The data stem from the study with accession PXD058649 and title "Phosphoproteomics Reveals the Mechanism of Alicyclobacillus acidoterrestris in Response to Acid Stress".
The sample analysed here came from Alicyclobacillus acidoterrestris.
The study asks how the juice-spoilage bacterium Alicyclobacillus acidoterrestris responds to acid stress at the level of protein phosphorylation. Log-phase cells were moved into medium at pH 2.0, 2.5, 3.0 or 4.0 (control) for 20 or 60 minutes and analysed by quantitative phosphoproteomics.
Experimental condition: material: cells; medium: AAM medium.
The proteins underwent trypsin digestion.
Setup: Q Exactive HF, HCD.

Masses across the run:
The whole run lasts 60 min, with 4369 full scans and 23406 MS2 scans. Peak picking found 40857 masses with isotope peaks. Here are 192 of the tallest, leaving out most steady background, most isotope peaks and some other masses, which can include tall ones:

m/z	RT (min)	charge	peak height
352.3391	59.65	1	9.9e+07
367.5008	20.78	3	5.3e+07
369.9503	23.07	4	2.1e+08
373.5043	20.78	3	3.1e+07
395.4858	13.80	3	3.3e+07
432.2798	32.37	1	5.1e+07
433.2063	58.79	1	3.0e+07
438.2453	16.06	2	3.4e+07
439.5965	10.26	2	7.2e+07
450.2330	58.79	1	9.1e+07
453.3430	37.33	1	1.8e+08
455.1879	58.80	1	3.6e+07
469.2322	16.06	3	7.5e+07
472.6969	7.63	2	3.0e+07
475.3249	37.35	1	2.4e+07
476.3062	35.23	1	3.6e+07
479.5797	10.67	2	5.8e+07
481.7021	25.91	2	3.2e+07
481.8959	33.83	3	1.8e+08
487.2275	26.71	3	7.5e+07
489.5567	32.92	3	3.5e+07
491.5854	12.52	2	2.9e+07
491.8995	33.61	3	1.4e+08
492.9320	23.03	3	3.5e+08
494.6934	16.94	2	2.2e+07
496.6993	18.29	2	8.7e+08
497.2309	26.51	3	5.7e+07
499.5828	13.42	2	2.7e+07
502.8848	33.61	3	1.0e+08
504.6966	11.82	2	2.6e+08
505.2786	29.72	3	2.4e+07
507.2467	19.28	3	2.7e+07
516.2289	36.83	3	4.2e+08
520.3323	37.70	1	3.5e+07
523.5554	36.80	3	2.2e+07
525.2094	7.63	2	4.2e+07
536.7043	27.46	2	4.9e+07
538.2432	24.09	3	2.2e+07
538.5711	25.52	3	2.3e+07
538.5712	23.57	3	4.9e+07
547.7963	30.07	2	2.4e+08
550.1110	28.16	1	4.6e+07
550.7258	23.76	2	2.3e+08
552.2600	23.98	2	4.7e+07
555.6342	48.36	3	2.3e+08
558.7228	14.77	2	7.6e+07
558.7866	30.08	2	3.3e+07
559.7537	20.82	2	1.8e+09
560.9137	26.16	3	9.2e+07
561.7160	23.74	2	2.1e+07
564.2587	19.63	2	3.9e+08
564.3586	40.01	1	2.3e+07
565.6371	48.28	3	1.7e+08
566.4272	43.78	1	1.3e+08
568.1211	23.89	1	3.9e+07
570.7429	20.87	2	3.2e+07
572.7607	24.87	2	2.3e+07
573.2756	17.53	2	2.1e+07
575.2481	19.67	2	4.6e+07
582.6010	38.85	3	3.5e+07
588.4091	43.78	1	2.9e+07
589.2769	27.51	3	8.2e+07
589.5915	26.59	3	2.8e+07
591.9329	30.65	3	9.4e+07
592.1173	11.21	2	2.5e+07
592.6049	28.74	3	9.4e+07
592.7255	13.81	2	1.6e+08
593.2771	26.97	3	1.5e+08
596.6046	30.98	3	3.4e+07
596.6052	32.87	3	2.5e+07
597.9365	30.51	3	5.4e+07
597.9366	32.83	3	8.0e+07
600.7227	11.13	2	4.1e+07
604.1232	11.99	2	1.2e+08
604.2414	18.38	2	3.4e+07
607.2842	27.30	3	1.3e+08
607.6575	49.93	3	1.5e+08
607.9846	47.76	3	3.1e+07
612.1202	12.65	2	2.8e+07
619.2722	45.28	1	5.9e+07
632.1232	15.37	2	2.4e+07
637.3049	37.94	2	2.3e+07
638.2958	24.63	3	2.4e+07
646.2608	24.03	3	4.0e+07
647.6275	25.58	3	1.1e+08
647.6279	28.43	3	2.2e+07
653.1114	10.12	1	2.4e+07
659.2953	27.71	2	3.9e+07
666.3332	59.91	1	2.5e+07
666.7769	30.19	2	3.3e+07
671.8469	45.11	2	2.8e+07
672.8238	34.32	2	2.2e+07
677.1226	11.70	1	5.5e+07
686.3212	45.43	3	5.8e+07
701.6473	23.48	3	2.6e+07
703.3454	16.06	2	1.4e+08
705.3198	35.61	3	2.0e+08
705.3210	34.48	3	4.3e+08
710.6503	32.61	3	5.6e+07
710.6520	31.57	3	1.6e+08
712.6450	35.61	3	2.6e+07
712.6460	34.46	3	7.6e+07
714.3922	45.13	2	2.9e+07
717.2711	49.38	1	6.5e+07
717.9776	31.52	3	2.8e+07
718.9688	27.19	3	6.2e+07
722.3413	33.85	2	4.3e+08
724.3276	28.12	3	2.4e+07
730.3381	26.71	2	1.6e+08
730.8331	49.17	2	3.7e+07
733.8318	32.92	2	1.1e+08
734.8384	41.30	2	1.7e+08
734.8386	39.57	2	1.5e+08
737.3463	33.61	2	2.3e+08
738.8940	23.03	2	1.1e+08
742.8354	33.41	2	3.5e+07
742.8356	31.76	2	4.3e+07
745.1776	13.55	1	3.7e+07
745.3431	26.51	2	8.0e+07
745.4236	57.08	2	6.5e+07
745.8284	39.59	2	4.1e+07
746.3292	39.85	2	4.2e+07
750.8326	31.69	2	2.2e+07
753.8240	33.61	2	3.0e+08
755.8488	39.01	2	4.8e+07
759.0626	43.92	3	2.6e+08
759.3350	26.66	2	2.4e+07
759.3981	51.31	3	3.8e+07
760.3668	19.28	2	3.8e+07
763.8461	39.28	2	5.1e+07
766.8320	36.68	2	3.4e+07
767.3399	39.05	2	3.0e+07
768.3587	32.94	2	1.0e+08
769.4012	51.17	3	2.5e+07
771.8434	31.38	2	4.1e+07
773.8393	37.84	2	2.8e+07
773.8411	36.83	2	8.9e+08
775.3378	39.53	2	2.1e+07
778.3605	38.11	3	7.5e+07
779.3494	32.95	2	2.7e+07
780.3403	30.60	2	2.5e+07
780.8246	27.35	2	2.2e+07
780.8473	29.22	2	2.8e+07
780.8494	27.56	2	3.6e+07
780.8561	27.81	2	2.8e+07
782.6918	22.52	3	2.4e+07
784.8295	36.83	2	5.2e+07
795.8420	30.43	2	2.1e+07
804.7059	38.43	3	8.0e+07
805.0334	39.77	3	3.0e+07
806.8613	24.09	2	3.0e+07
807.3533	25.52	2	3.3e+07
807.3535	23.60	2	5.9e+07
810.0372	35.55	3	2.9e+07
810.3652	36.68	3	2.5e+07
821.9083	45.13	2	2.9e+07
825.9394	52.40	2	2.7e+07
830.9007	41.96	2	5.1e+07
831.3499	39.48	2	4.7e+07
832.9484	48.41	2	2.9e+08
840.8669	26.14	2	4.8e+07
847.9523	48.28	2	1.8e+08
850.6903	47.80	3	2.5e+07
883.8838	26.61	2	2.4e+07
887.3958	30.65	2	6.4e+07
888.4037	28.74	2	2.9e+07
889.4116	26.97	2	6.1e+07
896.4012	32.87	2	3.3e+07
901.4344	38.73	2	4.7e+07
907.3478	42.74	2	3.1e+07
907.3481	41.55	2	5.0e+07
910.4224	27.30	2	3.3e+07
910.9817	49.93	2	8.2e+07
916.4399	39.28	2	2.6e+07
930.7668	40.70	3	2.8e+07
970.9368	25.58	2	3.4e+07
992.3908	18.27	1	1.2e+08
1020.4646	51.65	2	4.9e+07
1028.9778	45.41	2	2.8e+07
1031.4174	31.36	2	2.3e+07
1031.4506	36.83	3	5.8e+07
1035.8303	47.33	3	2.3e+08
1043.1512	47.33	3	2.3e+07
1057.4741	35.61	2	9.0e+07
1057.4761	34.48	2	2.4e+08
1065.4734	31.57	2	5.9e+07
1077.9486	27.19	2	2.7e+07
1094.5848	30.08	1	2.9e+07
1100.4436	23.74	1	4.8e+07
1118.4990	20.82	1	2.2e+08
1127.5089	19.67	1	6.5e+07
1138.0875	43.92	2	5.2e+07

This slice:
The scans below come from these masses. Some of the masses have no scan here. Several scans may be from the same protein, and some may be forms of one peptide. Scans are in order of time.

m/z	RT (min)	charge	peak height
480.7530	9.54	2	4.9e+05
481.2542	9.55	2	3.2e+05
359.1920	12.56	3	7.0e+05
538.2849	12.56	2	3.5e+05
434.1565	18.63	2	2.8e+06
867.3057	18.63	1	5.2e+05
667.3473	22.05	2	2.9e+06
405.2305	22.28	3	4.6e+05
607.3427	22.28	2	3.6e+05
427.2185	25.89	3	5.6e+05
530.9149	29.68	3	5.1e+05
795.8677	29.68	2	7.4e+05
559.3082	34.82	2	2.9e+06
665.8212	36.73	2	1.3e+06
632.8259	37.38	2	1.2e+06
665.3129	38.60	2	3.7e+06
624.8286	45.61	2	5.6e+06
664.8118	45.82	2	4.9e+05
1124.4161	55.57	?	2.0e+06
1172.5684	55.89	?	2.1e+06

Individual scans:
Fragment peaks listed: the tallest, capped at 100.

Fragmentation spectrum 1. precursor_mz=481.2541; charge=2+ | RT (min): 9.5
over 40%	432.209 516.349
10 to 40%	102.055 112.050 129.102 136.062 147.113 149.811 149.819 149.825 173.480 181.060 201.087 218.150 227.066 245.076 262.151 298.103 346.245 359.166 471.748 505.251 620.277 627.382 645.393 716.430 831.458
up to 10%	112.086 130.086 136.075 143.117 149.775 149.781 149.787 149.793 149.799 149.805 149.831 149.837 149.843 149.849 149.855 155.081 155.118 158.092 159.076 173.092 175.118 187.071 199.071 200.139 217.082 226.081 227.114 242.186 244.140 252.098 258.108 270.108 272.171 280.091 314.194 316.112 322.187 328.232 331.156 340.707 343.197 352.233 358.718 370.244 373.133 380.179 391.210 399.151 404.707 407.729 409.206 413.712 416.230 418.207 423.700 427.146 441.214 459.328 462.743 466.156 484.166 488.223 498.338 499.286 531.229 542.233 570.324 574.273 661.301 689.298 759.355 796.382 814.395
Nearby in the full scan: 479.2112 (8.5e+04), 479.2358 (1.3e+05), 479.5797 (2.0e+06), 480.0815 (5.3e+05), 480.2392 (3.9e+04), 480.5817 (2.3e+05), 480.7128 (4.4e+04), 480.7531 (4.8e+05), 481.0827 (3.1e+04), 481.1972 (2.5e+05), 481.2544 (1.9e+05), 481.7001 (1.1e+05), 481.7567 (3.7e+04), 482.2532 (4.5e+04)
Assignments: {"y1": 147.113, "y2": 218.150, "y3": 346.245, "y4": 459.328, "y5": 516.349, "y6": 645.393, "y7": 716.430, "y7++": 358.718, "y8": 831.458, "y8++": 416.230, "b2": 245.076, "b3": 316.112, "b8": 814.395, "y1-H2O": 129.102, "y1-NH3": 130.086, "y2-H2O": 200.139, "y3-H2O": 328.232, "y6-H2O": 627.382, "y6-H2O++": 314.194, "b2-H2O": 227.066, "b3-H2O": 298.103, "b4-H2O": 427.146, "b5-H2O": 484.166, "b8-H2O": 796.382, "a1": 102.055, "a2": 217.082, "p-H2O++": 471.748, "internal AEG": 258.108, "internal GIKA": 370.244, "internal DAEG": 373.133}
Match: EDAEGIKAK via the M+1 peak - 99%
Source protein: Large ribosomal subunit protein bL12 (rplL, T0BZS6)

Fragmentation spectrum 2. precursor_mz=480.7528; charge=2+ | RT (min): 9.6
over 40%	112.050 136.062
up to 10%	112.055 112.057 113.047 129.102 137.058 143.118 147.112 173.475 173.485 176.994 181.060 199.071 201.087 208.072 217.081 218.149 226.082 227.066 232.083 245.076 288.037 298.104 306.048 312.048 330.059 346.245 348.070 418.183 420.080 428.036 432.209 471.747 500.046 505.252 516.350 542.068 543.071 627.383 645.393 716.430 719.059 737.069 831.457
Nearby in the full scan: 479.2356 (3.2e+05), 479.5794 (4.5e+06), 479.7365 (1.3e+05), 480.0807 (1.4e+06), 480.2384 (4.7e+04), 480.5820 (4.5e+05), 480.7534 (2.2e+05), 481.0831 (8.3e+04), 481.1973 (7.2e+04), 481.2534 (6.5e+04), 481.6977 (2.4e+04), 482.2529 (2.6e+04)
Assignments: {"y1": 147.112, "y2": 218.149, "y3": 346.245, "y5": 516.350, "y6": 645.393, "y7": 716.430, "y8": 831.457, "b2": 245.076, "y1-H2O": 129.102, "y6-H2O": 627.383, "b2-H2O": 227.066, "b3-H2O": 298.104, "a2": 217.081, "p-H2O++": 471.747}
Match: EDAEGIKAK - 90%
Source protein: Large ribosomal subunit protein bL12 (rplL, T0BZS6)

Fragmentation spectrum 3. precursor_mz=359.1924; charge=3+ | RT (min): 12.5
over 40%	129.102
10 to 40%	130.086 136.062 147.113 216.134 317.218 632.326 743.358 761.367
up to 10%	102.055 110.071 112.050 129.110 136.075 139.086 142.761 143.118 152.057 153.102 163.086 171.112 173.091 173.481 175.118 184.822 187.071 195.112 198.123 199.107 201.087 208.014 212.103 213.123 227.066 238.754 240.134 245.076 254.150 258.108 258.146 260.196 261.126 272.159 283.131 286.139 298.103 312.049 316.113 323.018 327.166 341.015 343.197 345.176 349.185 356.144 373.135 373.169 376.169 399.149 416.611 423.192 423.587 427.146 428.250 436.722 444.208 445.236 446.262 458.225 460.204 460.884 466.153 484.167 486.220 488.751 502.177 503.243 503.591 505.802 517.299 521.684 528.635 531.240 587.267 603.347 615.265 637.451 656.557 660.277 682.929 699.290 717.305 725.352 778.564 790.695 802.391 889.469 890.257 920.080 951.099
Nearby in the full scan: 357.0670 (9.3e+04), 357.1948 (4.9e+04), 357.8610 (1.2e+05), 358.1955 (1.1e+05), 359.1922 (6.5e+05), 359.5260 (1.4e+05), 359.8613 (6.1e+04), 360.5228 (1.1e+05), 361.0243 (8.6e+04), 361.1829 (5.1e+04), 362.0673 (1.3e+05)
Assignments: {"y1": 147.113, "y2": 260.196, "y3": 317.218, "y4": 446.262, "y5": 517.299, "y6": 632.326, "y7": 761.367, "y8": 889.469, "y8++": 445.236, "y9++": 488.751, "y1-H2O": 129.102, "y1-NH3": 130.086, "y4-H2O": 428.250, "y7-H2O": 743.358, "y8-NH3++": 436.722, "internal AEG": 258.108, "internal EDA-H2O": 298.103, "internal EDA": 316.113, "internal SKE-H2O": 327.166, "internal SKE": 345.176, "internal DAEG": 373.135, "internal KEDA": 444.208, "internal SKED": 460.204, "imm E": 102.055}
Match: VSKEDAEGIK - 99%
Source protein: Large ribosomal subunit protein bL12 (rplL, T0BZS6)

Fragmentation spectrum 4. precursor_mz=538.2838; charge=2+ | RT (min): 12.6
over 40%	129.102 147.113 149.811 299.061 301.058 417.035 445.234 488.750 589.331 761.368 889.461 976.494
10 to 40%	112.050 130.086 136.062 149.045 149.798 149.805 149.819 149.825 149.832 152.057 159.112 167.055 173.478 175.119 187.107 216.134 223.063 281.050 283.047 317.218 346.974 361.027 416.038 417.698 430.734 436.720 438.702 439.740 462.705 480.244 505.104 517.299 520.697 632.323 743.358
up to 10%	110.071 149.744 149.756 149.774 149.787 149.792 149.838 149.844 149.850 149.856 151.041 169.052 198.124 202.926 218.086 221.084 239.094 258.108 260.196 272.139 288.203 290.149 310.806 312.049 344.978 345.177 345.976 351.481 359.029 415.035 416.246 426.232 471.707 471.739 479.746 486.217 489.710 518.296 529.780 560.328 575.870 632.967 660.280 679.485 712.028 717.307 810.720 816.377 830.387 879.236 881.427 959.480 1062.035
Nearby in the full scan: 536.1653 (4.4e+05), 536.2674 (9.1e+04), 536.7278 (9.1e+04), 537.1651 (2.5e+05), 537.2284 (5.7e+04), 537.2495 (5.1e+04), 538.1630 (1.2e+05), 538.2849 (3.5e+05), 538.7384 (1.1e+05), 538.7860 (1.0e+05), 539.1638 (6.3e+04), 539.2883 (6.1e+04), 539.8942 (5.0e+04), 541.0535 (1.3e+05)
Same neutral mass as scan 3, in a different charge state and at about the same time. Shared peaks include that scan's y2, y3, y5, y6, y7, y8, y8++ and y9++.
Assignments: {"y1": 147.113, "y2": 260.196, "y3": 317.218, "y5": 517.299, "y6": 632.323, "y7": 761.368, "y8": 889.461, "y8++": 445.234, "y9": 976.494, "y9++": 488.750, "b2": 187.107, "b8": 816.377, "y1-H2O": 129.102, "y1-NH3": 130.086, "y7-H2O": 743.358, "y8-NH3++": 436.720, "y9-H2O++": 479.746, "b4-H2O": 426.232, "a2": 159.112, "internal AEG": 258.108, "internal SKE": 345.177, "y9-H2O++ M+1": 480.244}
Match: VSKEDAEGIK - 99%
Source protein: Large ribosomal subunit protein bL12 (rplL, T0BZS6)

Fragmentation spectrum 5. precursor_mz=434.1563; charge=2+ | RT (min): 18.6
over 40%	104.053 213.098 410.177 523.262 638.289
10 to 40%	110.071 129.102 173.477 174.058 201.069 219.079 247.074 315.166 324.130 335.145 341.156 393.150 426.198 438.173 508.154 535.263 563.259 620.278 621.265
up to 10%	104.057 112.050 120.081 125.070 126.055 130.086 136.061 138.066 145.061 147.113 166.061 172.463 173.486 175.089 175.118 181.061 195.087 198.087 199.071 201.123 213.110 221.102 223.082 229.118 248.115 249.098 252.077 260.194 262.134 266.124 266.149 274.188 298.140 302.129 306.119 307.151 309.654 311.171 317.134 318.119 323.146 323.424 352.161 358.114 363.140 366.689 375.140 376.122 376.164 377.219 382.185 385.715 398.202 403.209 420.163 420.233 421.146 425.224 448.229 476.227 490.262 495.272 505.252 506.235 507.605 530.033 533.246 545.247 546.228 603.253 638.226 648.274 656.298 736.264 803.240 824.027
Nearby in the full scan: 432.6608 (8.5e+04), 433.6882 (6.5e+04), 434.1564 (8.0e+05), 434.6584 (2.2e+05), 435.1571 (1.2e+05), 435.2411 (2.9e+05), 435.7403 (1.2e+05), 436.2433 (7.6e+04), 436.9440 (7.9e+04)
Assignments: {"y2": 213.098, "y3": 341.156, "y4": 508.154, "y6": 736.264, "b2": 247.074, "y2-H2O": 195.087, "y3-H2O": 323.146, "y3-NH3": 324.130, "y4-H3PO4": 410.177, "y5-H3PO4": 523.262, "y5-H3PO4++": 262.134, "y6-H3PO4": 638.289, "a2": 219.079, "internal DI-CO": 201.123, "internal DI": 229.118, "internal QH": 266.124, "imm M": 104.053, "imm H": 110.071}
Match: MDIS[Phospho]QHG - 99%
Source protein: Histidine phosphatase family protein (K1I37_12340, T0BY11)

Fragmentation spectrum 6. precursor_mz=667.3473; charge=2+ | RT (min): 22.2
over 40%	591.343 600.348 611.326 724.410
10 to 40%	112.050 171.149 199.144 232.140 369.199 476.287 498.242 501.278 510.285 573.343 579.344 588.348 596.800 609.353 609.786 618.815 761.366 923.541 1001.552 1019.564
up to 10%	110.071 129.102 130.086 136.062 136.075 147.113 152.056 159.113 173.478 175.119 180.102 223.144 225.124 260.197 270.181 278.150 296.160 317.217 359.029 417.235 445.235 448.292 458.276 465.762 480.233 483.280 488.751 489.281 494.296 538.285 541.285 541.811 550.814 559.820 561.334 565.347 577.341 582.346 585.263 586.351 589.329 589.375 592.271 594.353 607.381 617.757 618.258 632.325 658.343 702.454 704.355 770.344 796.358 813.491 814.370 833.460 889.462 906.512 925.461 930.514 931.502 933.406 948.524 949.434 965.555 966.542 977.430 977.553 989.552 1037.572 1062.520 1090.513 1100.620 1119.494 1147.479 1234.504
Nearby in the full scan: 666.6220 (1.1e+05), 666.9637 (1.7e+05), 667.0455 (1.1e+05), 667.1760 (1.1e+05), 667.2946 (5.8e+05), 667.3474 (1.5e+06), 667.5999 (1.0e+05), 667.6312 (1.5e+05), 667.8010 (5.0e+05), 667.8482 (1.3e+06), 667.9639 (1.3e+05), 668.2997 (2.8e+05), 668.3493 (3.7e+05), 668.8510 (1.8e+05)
Assignments: {"y1": 147.113, "y2": 260.197, "y3": 317.217, "y6": 632.325, "y7": 761.366, "y8": 889.462, "y8++": 445.235, "y9++": 488.751, "y10++": 538.285, "y1-H2O": 129.102, "y1-NH3": 130.086, "y9-NH3++": 480.233, "p-NH3++": 658.343}
Match: EKVSKEDAEGIK via the M+1 peak - 70%
Source protein: Large ribosomal subunit protein bL12 (rplL, T0BZS6), if the peptide is right

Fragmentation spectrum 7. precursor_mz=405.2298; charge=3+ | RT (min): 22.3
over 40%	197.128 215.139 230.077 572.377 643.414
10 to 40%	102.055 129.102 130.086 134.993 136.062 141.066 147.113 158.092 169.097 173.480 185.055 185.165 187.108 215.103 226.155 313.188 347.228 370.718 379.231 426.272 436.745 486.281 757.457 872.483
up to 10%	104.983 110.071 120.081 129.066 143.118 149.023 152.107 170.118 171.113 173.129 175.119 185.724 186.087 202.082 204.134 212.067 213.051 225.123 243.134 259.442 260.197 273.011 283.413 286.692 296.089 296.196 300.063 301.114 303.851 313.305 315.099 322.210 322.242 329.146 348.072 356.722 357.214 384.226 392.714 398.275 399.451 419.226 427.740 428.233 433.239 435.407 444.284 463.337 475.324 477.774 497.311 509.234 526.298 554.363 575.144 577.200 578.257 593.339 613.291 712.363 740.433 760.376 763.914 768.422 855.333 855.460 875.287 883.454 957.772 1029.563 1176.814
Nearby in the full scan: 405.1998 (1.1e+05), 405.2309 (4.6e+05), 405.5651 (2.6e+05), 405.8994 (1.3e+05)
Assignments: {"y1": 147.113, "y2": 260.197, "y3": 347.228, "y4": 475.324, "y5": 572.377, "y5++": 286.692, "y6": 643.414, "y6++": 322.210, "y7": 757.457, "y7++": 379.231, "y8": 872.483, "y8++": 436.745, "y9++": 486.281, "b2": 243.134, "y1-H2O": 129.102, "y1-NH3": 130.086, "y5-H2O": 554.363, "y7-NH3": 740.433, "y7-NH3++": 370.718, "y8-NH3": 855.460, "y8-H2O++": 427.740, "y8-NH3++": 428.233, "b2-H2O": 225.123, "a1": 102.055, "a2": 215.139, "internal NA-CO": 158.092, "internal AP": 169.097, "internal NA": 186.087, "internal VD-CO": 187.108, "internal DN-CO": 202.082, "internal VD": 215.103, "internal PK": 226.155, "internal DN": 230.077, "internal DNA": 301.114, "internal PKS": 313.188, "internal VDN": 329.146, "internal APKS": 384.226, "internal PKSI": 426.272}
Match: ELVDNAPKSIK - 99%
Source protein: Large ribosomal subunit protein bL12 (rplL, T0BZS6)

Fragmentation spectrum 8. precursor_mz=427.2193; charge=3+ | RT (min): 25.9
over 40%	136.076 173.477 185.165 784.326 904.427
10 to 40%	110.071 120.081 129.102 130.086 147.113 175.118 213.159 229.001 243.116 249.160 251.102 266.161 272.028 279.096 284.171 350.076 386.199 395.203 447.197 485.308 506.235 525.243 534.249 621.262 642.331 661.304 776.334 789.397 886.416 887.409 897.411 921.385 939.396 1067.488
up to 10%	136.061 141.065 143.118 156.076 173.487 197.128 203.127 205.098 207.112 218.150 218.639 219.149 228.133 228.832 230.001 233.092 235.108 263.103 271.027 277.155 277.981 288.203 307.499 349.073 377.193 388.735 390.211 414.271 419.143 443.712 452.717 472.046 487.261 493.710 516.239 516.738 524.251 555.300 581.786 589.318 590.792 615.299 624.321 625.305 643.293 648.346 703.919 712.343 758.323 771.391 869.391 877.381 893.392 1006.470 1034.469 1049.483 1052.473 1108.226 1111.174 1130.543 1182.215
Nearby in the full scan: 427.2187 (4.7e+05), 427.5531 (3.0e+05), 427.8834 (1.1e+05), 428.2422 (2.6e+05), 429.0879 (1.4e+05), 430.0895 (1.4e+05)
Assignments: {"y1": 147.113, "y2": 284.171, "y4": 555.300, "y5": 642.331, "y6": 789.397, "y6++": 395.203, "y7": 904.427, "y7++": 452.717, "y8": 1067.488, "y8++": 534.249, "y9++": 590.792, "b2": 213.159, "y1-H2O": 129.102, "y1-NH3": 130.086, "y2-H2O": 266.161, "y5-H2O": 624.321, "y5-NH3": 625.305, "y6-H2O": 771.391, "y6-H2O++": 386.199, "y7-H2O": 886.416, "y7-H2O++": 443.712, "y8-H2O": 1049.483, "y8-H2O++": 525.243, "y9-H2O++": 581.786, "a2": 185.165, "internal FS-CO": 207.112, "internal FS": 235.108, "internal LY-CO": 249.160, "internal YD-CO": 251.102, "internal DF": 263.103, "internal LY": 277.155, "internal YD": 279.096, "internal DFSR": 506.235, "imm H": 110.071, "imm F": 120.081, "imm Y": 136.076}
Match: VLYDFSRDHK - 99%
Source protein: Large ribosomal subunit protein uL10 (rplJ, T0BYP9)

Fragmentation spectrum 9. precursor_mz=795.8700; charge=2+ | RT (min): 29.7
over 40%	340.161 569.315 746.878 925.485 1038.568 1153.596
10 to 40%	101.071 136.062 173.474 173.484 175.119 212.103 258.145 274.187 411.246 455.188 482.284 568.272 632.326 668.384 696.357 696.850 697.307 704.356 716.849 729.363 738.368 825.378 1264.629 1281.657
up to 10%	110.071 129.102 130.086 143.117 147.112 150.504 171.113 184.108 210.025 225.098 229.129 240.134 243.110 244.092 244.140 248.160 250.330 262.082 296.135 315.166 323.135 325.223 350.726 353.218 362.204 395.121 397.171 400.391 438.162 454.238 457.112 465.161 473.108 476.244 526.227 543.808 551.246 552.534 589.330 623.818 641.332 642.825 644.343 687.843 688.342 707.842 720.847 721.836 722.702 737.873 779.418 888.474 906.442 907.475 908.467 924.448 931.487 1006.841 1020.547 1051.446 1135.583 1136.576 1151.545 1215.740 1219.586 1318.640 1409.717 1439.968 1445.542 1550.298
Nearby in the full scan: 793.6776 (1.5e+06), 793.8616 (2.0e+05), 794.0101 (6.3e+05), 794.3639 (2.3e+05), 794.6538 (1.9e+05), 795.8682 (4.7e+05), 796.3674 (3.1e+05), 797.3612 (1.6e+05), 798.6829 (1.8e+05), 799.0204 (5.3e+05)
Assignments: {"y1": 175.119, "y2": 274.187, "y3": 411.246, "y4": 482.284, "y5": 569.315, "y6": 668.384, "y8": 925.485, "y9": 1038.568, "y10": 1153.596, "y11": 1281.657, "y11++": 641.332, "y12": 1409.717, "y7-NH3": 779.418, "y8-H2O": 907.475, "y8-NH3": 908.467, "y8-H2O++": 454.238, "y10-H2O": 1135.583, "y10-NH3": 1136.576, "y11-NH3": 1264.629, "y11-H2O++": 632.326, "y12-H2O++": 696.357, "y12-NH3++": 696.850, "b2-H3PO4": 212.103, "b3-H3PO4": 340.161, "b4-H3PO4": 455.188, "b5-H3PO4": 568.272, "b7-H3PO4": 825.378, "b8-H3PO4": 924.448, "b12-H3PO4": 1318.640, "p-H3PO4++": 746.878, "internal VSA-H2O": 240.134, "internal QD": 244.092, "internal VSA": 258.145, "internal SAH": 296.135, "internal QVS": 315.166, "imm Q": 101.071, "imm H": 110.071}
Match: T[Phospho]QQDLEQVSAHVR - 99%
Source protein: 3-ketoacyl-ACP reductase (K1I37_13760, T0BLM9)

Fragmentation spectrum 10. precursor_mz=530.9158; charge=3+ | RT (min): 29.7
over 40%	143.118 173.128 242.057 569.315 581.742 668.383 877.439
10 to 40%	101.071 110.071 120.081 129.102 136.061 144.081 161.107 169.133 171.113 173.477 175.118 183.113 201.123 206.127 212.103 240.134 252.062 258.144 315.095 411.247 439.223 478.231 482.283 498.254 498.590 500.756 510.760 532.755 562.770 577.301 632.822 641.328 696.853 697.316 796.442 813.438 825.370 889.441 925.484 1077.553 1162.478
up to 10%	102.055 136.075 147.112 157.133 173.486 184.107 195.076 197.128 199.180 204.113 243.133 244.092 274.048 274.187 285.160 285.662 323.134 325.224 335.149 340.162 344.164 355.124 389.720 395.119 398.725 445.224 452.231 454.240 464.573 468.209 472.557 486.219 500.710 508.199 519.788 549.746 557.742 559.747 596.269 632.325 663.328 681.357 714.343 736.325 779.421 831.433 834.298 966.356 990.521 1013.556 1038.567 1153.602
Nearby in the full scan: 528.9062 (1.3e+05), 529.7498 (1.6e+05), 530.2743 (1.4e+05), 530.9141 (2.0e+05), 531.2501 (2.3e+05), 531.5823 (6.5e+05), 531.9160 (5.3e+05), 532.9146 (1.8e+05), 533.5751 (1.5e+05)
The same neutral mass as scan 9, at another charge and at about the same time. Recurring here: scan 9's y3, y4, y5, y6, y8, y9, y10 and y11++.
Assignments: {"y1": 175.118, "y2": 274.187, "y3": 411.247, "y3++": 206.127, "y4": 482.283, "y5": 569.315, "y5++": 285.160, "y6": 668.383, "y7": 796.442, "y7++": 398.725, "y8": 925.484, "y9": 1038.567, "y9++": 519.788, "y10": 1153.602, "y10++": 577.301, "y11++": 641.328, "y7-NH3": 779.421, "y7-H2O++": 389.720, "y8-H2O++": 454.240, "y11-H2O++": 632.325, "y11-NH3++": 632.822, "y12-NH3++": 696.853, "b2-H3PO4": 212.103, "b3-H3PO4": 340.162, "b6-H3PO4": 697.316, "b7-H3PO4": 825.370, "b10-H2O": 1162.478, "p-H3PO4+++": 498.254, "internal VSA-H2O": 240.134, "internal VSA": 258.144, "internal QDLE": 486.219, "imm Q": 101.071, "imm E": 102.055, "imm H": 110.071, "p-H3PO4+++ M+1": 498.590}
Match: T[Phospho]QQDLEQVSAHVR - 99%
Source protein: 3-ketoacyl-ACP reductase (K1I37_13760, T0BLM9)

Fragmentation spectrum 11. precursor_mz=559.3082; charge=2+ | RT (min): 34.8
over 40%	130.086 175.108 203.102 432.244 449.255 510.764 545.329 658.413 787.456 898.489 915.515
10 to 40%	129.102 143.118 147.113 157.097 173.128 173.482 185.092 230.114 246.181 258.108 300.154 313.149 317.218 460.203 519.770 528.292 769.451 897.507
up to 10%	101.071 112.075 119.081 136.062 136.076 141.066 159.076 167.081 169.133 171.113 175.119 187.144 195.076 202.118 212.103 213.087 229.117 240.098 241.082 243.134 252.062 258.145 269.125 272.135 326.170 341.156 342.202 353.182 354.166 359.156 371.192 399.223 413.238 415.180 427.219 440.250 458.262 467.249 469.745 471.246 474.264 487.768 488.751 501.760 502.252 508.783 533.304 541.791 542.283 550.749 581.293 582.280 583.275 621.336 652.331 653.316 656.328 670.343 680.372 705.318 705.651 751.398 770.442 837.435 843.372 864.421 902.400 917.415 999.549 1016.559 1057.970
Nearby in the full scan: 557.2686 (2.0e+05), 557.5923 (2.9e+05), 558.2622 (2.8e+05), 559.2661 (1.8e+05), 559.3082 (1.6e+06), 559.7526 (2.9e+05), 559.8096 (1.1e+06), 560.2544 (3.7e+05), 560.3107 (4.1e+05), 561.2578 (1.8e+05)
Assignments: {"y1": 147.113, "y2": 246.181, "y3": 317.218, "y4": 432.244, "y5": 545.329, "y6": 658.413, "y7": 787.456, "y8": 915.515, "y8++": 458.262, "y9": 1016.559, "y9++": 508.783, "b2": 203.102, "b4": 460.203, "y1-H2O": 129.102, "y1-NH3": 130.086, "y7-H2O": 769.451, "y8-H2O": 897.507, "y8-NH3": 898.489, "y8-H2O++": 449.255, "b2-H2O": 185.092, "b3-H2O": 313.149, "a2": 175.108, "internal AV-CO": 143.118, "internal AV": 171.113, "internal TQ-CO": 202.118, "internal TQ-H2O": 212.103, "internal LD": 229.117, "internal TQ": 230.114, "internal QE-H2O": 240.098, "internal EI": 243.134, "internal QE": 258.108, "internal LDA": 300.154, "internal ILD": 342.202, "internal QEI-H2O": 353.182, "internal TQE": 359.156, "internal QEI": 371.192, "internal LDAV": 399.223, "internal ILDA": 413.238, "internal EILD": 471.246, "imm Q": 101.071}
Match: TTQEILDAVK - 99%
Source protein: Large ribosomal subunit protein bL12 (rplL, T0BZS6)

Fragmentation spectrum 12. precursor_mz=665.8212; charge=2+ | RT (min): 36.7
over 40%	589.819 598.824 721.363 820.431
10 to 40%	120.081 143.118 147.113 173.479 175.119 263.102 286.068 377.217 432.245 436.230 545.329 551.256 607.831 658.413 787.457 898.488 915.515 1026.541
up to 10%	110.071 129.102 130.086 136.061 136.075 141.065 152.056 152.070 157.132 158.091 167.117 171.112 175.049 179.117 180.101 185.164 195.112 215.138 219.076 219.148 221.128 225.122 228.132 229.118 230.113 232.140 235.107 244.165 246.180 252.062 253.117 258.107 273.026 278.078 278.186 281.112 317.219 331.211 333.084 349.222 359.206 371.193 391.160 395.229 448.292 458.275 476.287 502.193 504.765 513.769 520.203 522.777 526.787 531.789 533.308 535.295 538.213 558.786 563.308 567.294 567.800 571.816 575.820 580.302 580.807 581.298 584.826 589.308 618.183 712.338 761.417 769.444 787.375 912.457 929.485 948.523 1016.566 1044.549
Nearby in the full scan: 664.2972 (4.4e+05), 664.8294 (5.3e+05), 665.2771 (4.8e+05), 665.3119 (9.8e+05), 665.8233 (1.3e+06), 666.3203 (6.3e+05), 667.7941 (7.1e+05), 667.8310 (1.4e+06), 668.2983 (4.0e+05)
Assignments: {"y1": 147.113, "y2": 246.180, "y3": 317.219, "y4": 432.245, "y5": 545.329, "y6": 658.413, "y7": 787.457, "y8": 915.515, "y9": 1016.566, "y1-H2O": 129.102, "y1-NH3": 130.086, "y7-H2O": 769.444, "y8-NH3": 898.488}
Match: MT[Phospho]TQEILDAVK via the M+2 peak - 90%
Source protein: Large ribosomal subunit protein bL12 (rplL, T0BZS6)

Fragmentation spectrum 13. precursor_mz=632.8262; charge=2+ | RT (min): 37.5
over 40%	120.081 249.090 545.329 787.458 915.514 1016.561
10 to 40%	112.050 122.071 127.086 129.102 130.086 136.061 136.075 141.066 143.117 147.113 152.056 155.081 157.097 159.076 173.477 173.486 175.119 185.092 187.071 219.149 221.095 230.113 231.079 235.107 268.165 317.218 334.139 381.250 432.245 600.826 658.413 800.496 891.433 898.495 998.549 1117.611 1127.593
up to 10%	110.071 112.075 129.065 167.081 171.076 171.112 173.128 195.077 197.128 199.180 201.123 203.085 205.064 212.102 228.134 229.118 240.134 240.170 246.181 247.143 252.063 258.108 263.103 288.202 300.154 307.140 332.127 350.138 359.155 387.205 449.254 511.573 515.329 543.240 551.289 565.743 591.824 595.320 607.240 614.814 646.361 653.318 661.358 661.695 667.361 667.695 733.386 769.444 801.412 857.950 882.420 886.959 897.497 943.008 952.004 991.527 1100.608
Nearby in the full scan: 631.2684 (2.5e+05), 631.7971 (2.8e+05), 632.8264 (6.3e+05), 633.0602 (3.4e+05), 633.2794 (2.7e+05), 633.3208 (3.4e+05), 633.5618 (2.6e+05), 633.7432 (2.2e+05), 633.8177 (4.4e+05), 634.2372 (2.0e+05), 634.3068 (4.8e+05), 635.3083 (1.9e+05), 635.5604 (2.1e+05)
Relative to scan 11, the neutral mass is about 147.04 Da heavier. Shared peaks include scan 11's y2, y3, y4, y5, y6, y7, y8 and y9. Moved by the same mass: that scan's b2 to 350.138 (b3 here), b4 to 607.240 (b5 here).
Assignments: {"y1": 147.113, "y2": 246.181, "y3": 317.218, "y4": 432.245, "y5": 545.329, "y6": 658.413, "y7": 787.458, "y8": 915.514, "y9": 1016.561, "y10": 1117.611, "b2": 249.090, "b3": 350.138, "b5": 607.240, "y1-H2O": 129.102, "y1-NH3": 130.086, "y7-H2O": 769.444, "y8-H2O": 897.497, "y8-NH3": 898.495, "y8-H2O++": 449.254, "y9-H2O": 998.549, "b2-CH4SO": 185.092, "b2-H2O": 231.079, "b3-H2O": 332.127, "b5-CH4SO": 543.240, "a2": 221.095, "p-CH4SO++": 600.826, "internal LDA": 300.154, "internal TQE": 359.155}
Match: M[Oxidation]TTQEILDAVK - 99%
Source protein: Large ribosomal subunit protein bL12 (rplL, T0BZS6)

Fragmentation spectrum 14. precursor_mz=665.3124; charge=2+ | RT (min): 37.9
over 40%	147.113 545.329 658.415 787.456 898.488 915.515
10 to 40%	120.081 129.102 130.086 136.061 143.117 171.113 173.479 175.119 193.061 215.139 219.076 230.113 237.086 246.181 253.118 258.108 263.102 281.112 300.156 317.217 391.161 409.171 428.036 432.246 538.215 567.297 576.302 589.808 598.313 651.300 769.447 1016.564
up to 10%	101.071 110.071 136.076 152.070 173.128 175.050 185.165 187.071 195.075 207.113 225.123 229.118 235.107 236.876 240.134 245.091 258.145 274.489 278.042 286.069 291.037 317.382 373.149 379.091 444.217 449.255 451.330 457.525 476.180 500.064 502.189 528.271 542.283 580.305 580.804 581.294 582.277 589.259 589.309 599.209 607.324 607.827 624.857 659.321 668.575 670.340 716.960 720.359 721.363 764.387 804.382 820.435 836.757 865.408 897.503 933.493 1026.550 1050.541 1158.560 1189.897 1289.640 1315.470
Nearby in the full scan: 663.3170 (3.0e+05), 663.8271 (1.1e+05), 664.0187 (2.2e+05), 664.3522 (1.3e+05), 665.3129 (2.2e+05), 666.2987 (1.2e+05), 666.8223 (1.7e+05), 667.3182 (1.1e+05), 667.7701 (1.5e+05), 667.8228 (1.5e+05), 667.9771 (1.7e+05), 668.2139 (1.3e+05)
Assignments: {"y1": 147.113, "y2": 246.181, "y3": 317.217, "y4": 432.246, "y5": 545.329, "y6": 658.415, "y7": 787.456, "y8": 915.515, "y9": 1016.564, "y1-H2O": 129.102, "y1-NH3": 130.086, "y7-H2O": 769.447, "y8-H2O": 897.503, "y8-NH3": 898.488, "y8-H2O++": 449.255, "internal LDA": 300.156, "imm Q": 101.071}
Match: MT[Phospho]TQEILDAVK via the M+1 peak - 99%
Source protein: Large ribosomal subunit protein bL12 (rplL, T0BZS6)

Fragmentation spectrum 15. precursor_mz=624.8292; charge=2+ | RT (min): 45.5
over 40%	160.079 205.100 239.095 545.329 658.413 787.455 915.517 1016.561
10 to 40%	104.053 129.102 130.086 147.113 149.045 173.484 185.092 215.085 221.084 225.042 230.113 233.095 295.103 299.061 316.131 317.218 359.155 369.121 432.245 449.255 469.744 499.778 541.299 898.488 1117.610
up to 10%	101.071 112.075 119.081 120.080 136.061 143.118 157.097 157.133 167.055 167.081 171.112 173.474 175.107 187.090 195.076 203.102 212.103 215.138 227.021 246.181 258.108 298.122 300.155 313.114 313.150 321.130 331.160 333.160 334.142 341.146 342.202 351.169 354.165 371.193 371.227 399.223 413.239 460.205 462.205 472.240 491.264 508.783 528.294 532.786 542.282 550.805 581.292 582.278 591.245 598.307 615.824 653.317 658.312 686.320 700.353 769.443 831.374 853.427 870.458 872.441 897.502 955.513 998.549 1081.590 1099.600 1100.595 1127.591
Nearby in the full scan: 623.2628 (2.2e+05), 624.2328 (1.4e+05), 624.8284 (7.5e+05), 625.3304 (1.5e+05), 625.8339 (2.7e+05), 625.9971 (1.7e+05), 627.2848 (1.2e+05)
Compared with scan 13, this peptide measures about 15.99 Da lighter. The peaks in common include scan 13's y3, y4, y5, y6, y7, y8, y9 and y10. Moved by the same mass: that scan's b2 to 233.095, b3 to 334.142, b5 to 591.245.
Assignments: {"y1": 147.113, "y2": 246.181, "y3": 317.218, "y4": 432.245, "y5": 545.329, "y6": 658.413, "y7": 787.455, "y8": 915.517, "y9": 1016.561, "y9++": 508.783, "y10": 1117.610, "b2": 233.095, "b3": 334.142, "b4": 462.205, "b5": 591.245, "y1-H2O": 129.102, "y1-NH3": 130.086, "y7-H2O": 769.443, "y8-H2O": 897.502, "y8-NH3": 898.488, "y8-H2O++": 449.255, "y9-H2O": 998.549, "y9-H2O++": 499.778, "y10-H2O": 1099.600, "b2-H2O": 215.085, "b3-H2O": 316.131, "b6-H2O": 686.320, "a2": 205.100, "p-H2O++": 615.824, "internal AV-CO": 143.118, "internal AV": 171.112, "internal TT-CO": 175.107, "internal TT-H2O": 185.092, "internal TT": 203.102, "internal TQ-H2O": 212.103, "internal TQ": 230.113, "internal QE": 258.108, "internal LDA": 300.155, "internal TTQ-H2O": 313.150, "internal TTQ": 331.160, "internal TQE-H2O": 341.146, "internal ILD": 342.202, "internal TQE": 359.155, "internal QEI": 371.193, "internal LDAV": 399.223, "internal ILDA": 413.239, "internal TTQE": 460.205, "internal TQEI": 472.240, "imm Q": 101.071, "imm M": 104.053}
Match: MTTQEILDAVK - 99%
Source protein: Large ribosomal subunit protein bL12 (rplL, T0BZS6)

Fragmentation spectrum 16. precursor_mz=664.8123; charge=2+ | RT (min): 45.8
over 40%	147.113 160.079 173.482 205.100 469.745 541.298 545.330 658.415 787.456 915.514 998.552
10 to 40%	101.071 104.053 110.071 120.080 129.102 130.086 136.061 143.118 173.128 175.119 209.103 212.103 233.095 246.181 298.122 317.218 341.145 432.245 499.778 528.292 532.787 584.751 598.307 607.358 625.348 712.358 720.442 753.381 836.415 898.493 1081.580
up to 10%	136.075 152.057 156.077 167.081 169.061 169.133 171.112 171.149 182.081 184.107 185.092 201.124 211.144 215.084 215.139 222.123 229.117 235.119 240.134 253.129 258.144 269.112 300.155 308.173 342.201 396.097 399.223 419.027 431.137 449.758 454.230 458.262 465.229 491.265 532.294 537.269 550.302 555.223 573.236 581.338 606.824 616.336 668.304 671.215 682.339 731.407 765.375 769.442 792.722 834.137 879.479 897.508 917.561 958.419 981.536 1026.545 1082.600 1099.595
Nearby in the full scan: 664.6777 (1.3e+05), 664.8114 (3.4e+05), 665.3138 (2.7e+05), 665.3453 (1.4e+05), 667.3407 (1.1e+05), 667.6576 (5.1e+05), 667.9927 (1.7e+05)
Relative to scan 15, this peptide measures about 79.97 Da heavier. Recurring here: scan 15's y1, y2, y3, y4, y5, y6, y7 and y8. Moved by the same mass: scan 15's b5 to 671.215.
Assignments: {"y1": 147.113, "y2": 246.181, "y3": 317.218, "y4": 432.245, "y5": 545.330, "y6": 658.415, "y7": 787.456, "y8": 915.514, "y8++": 458.262, "b2": 233.095, "b5": 671.215, "y1-H2O": 129.102, "y1-NH3": 130.086, "y7-H2O": 769.442, "y8-H2O": 897.508, "y8-NH3": 898.493, "y9-H3PO4": 998.552, "y9-H3PO4++": 499.778, "y10-H3PO4": 1099.595, "y10-H3PO4++": 550.302, "b2-H2O": 215.084, "b3-H2O": 396.097, "b5-H3PO4": 573.236, "a2": 205.100, "internal AV-CO": 143.118, "internal AV": 171.112, "internal LD-CO": 201.124, "internal LD": 229.117, "internal LDA": 300.155, "internal ILD": 342.201, "internal LDAV": 399.223, "imm Q": 101.071, "imm M": 104.053}
Match: MTT[Phospho]QEILDAVK - 98%
Source protein: Large ribosomal subunit protein bL12 (rplL, T0BZS6)

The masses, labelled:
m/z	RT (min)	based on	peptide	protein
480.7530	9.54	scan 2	EDAEGIKAK	rplL
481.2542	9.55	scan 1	EDAEGIKAK via the M+1 peak	rplL
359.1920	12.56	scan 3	VSKEDAEGIK	rplL
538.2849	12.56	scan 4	VSKEDAEGIK	rplL
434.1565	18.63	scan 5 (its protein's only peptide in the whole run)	MDIS[Phospho]QHG	Histidine phosphatase family protein (T0BY11) (rests on one peptide)
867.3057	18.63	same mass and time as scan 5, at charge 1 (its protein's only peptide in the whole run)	MDIS[Phospho]QHG	Histidine phosphatase family protein (T0BY11) (rests on one peptide)
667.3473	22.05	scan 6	EKVSKEDAEGIK via the M+1 peak (uncertain)	rplL, if the peptide is right
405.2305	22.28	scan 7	ELVDNAPKSIK	rplL
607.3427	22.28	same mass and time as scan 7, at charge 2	ELVDNAPKSIK	rplL
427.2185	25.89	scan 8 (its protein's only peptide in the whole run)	VLYDFSRDHK	rplJ (rests on one peptide)
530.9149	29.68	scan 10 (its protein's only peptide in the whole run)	T[Phospho]QQDLEQVSAHVR	3-ketoacyl-ACP reductase (T0BLM9) (rests on one peptide)
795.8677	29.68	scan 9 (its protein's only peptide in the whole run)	T[Phospho]QQDLEQVSAHVR	3-ketoacyl-ACP reductase (T0BLM9) (rests on one peptide)
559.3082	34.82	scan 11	TTQEILDAVK	rplL
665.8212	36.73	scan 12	MT[Phospho]TQEILDAVK via the M+2 peak	rplL
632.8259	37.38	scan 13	M[Oxidation]TTQEILDAVK	rplL
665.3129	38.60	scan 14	MT[Phospho]TQEILDAVK via the M+1 peak	rplL
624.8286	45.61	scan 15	MTTQEILDAVK	rplL
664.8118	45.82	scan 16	MTT[Phospho]QEILDAVK	rplL
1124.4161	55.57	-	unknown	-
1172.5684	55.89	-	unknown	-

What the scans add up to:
- Scans 1, 2, 3, 4, 7, 11, 12, 13, 14, 15 and 16: 5 peptides of Large ribosomal subunit protein bL12 (rplL, T0BZS6). These scans cover residues 1-11, 87-97 and 100-111 of its 122 residues. Scan 6 may belong here too.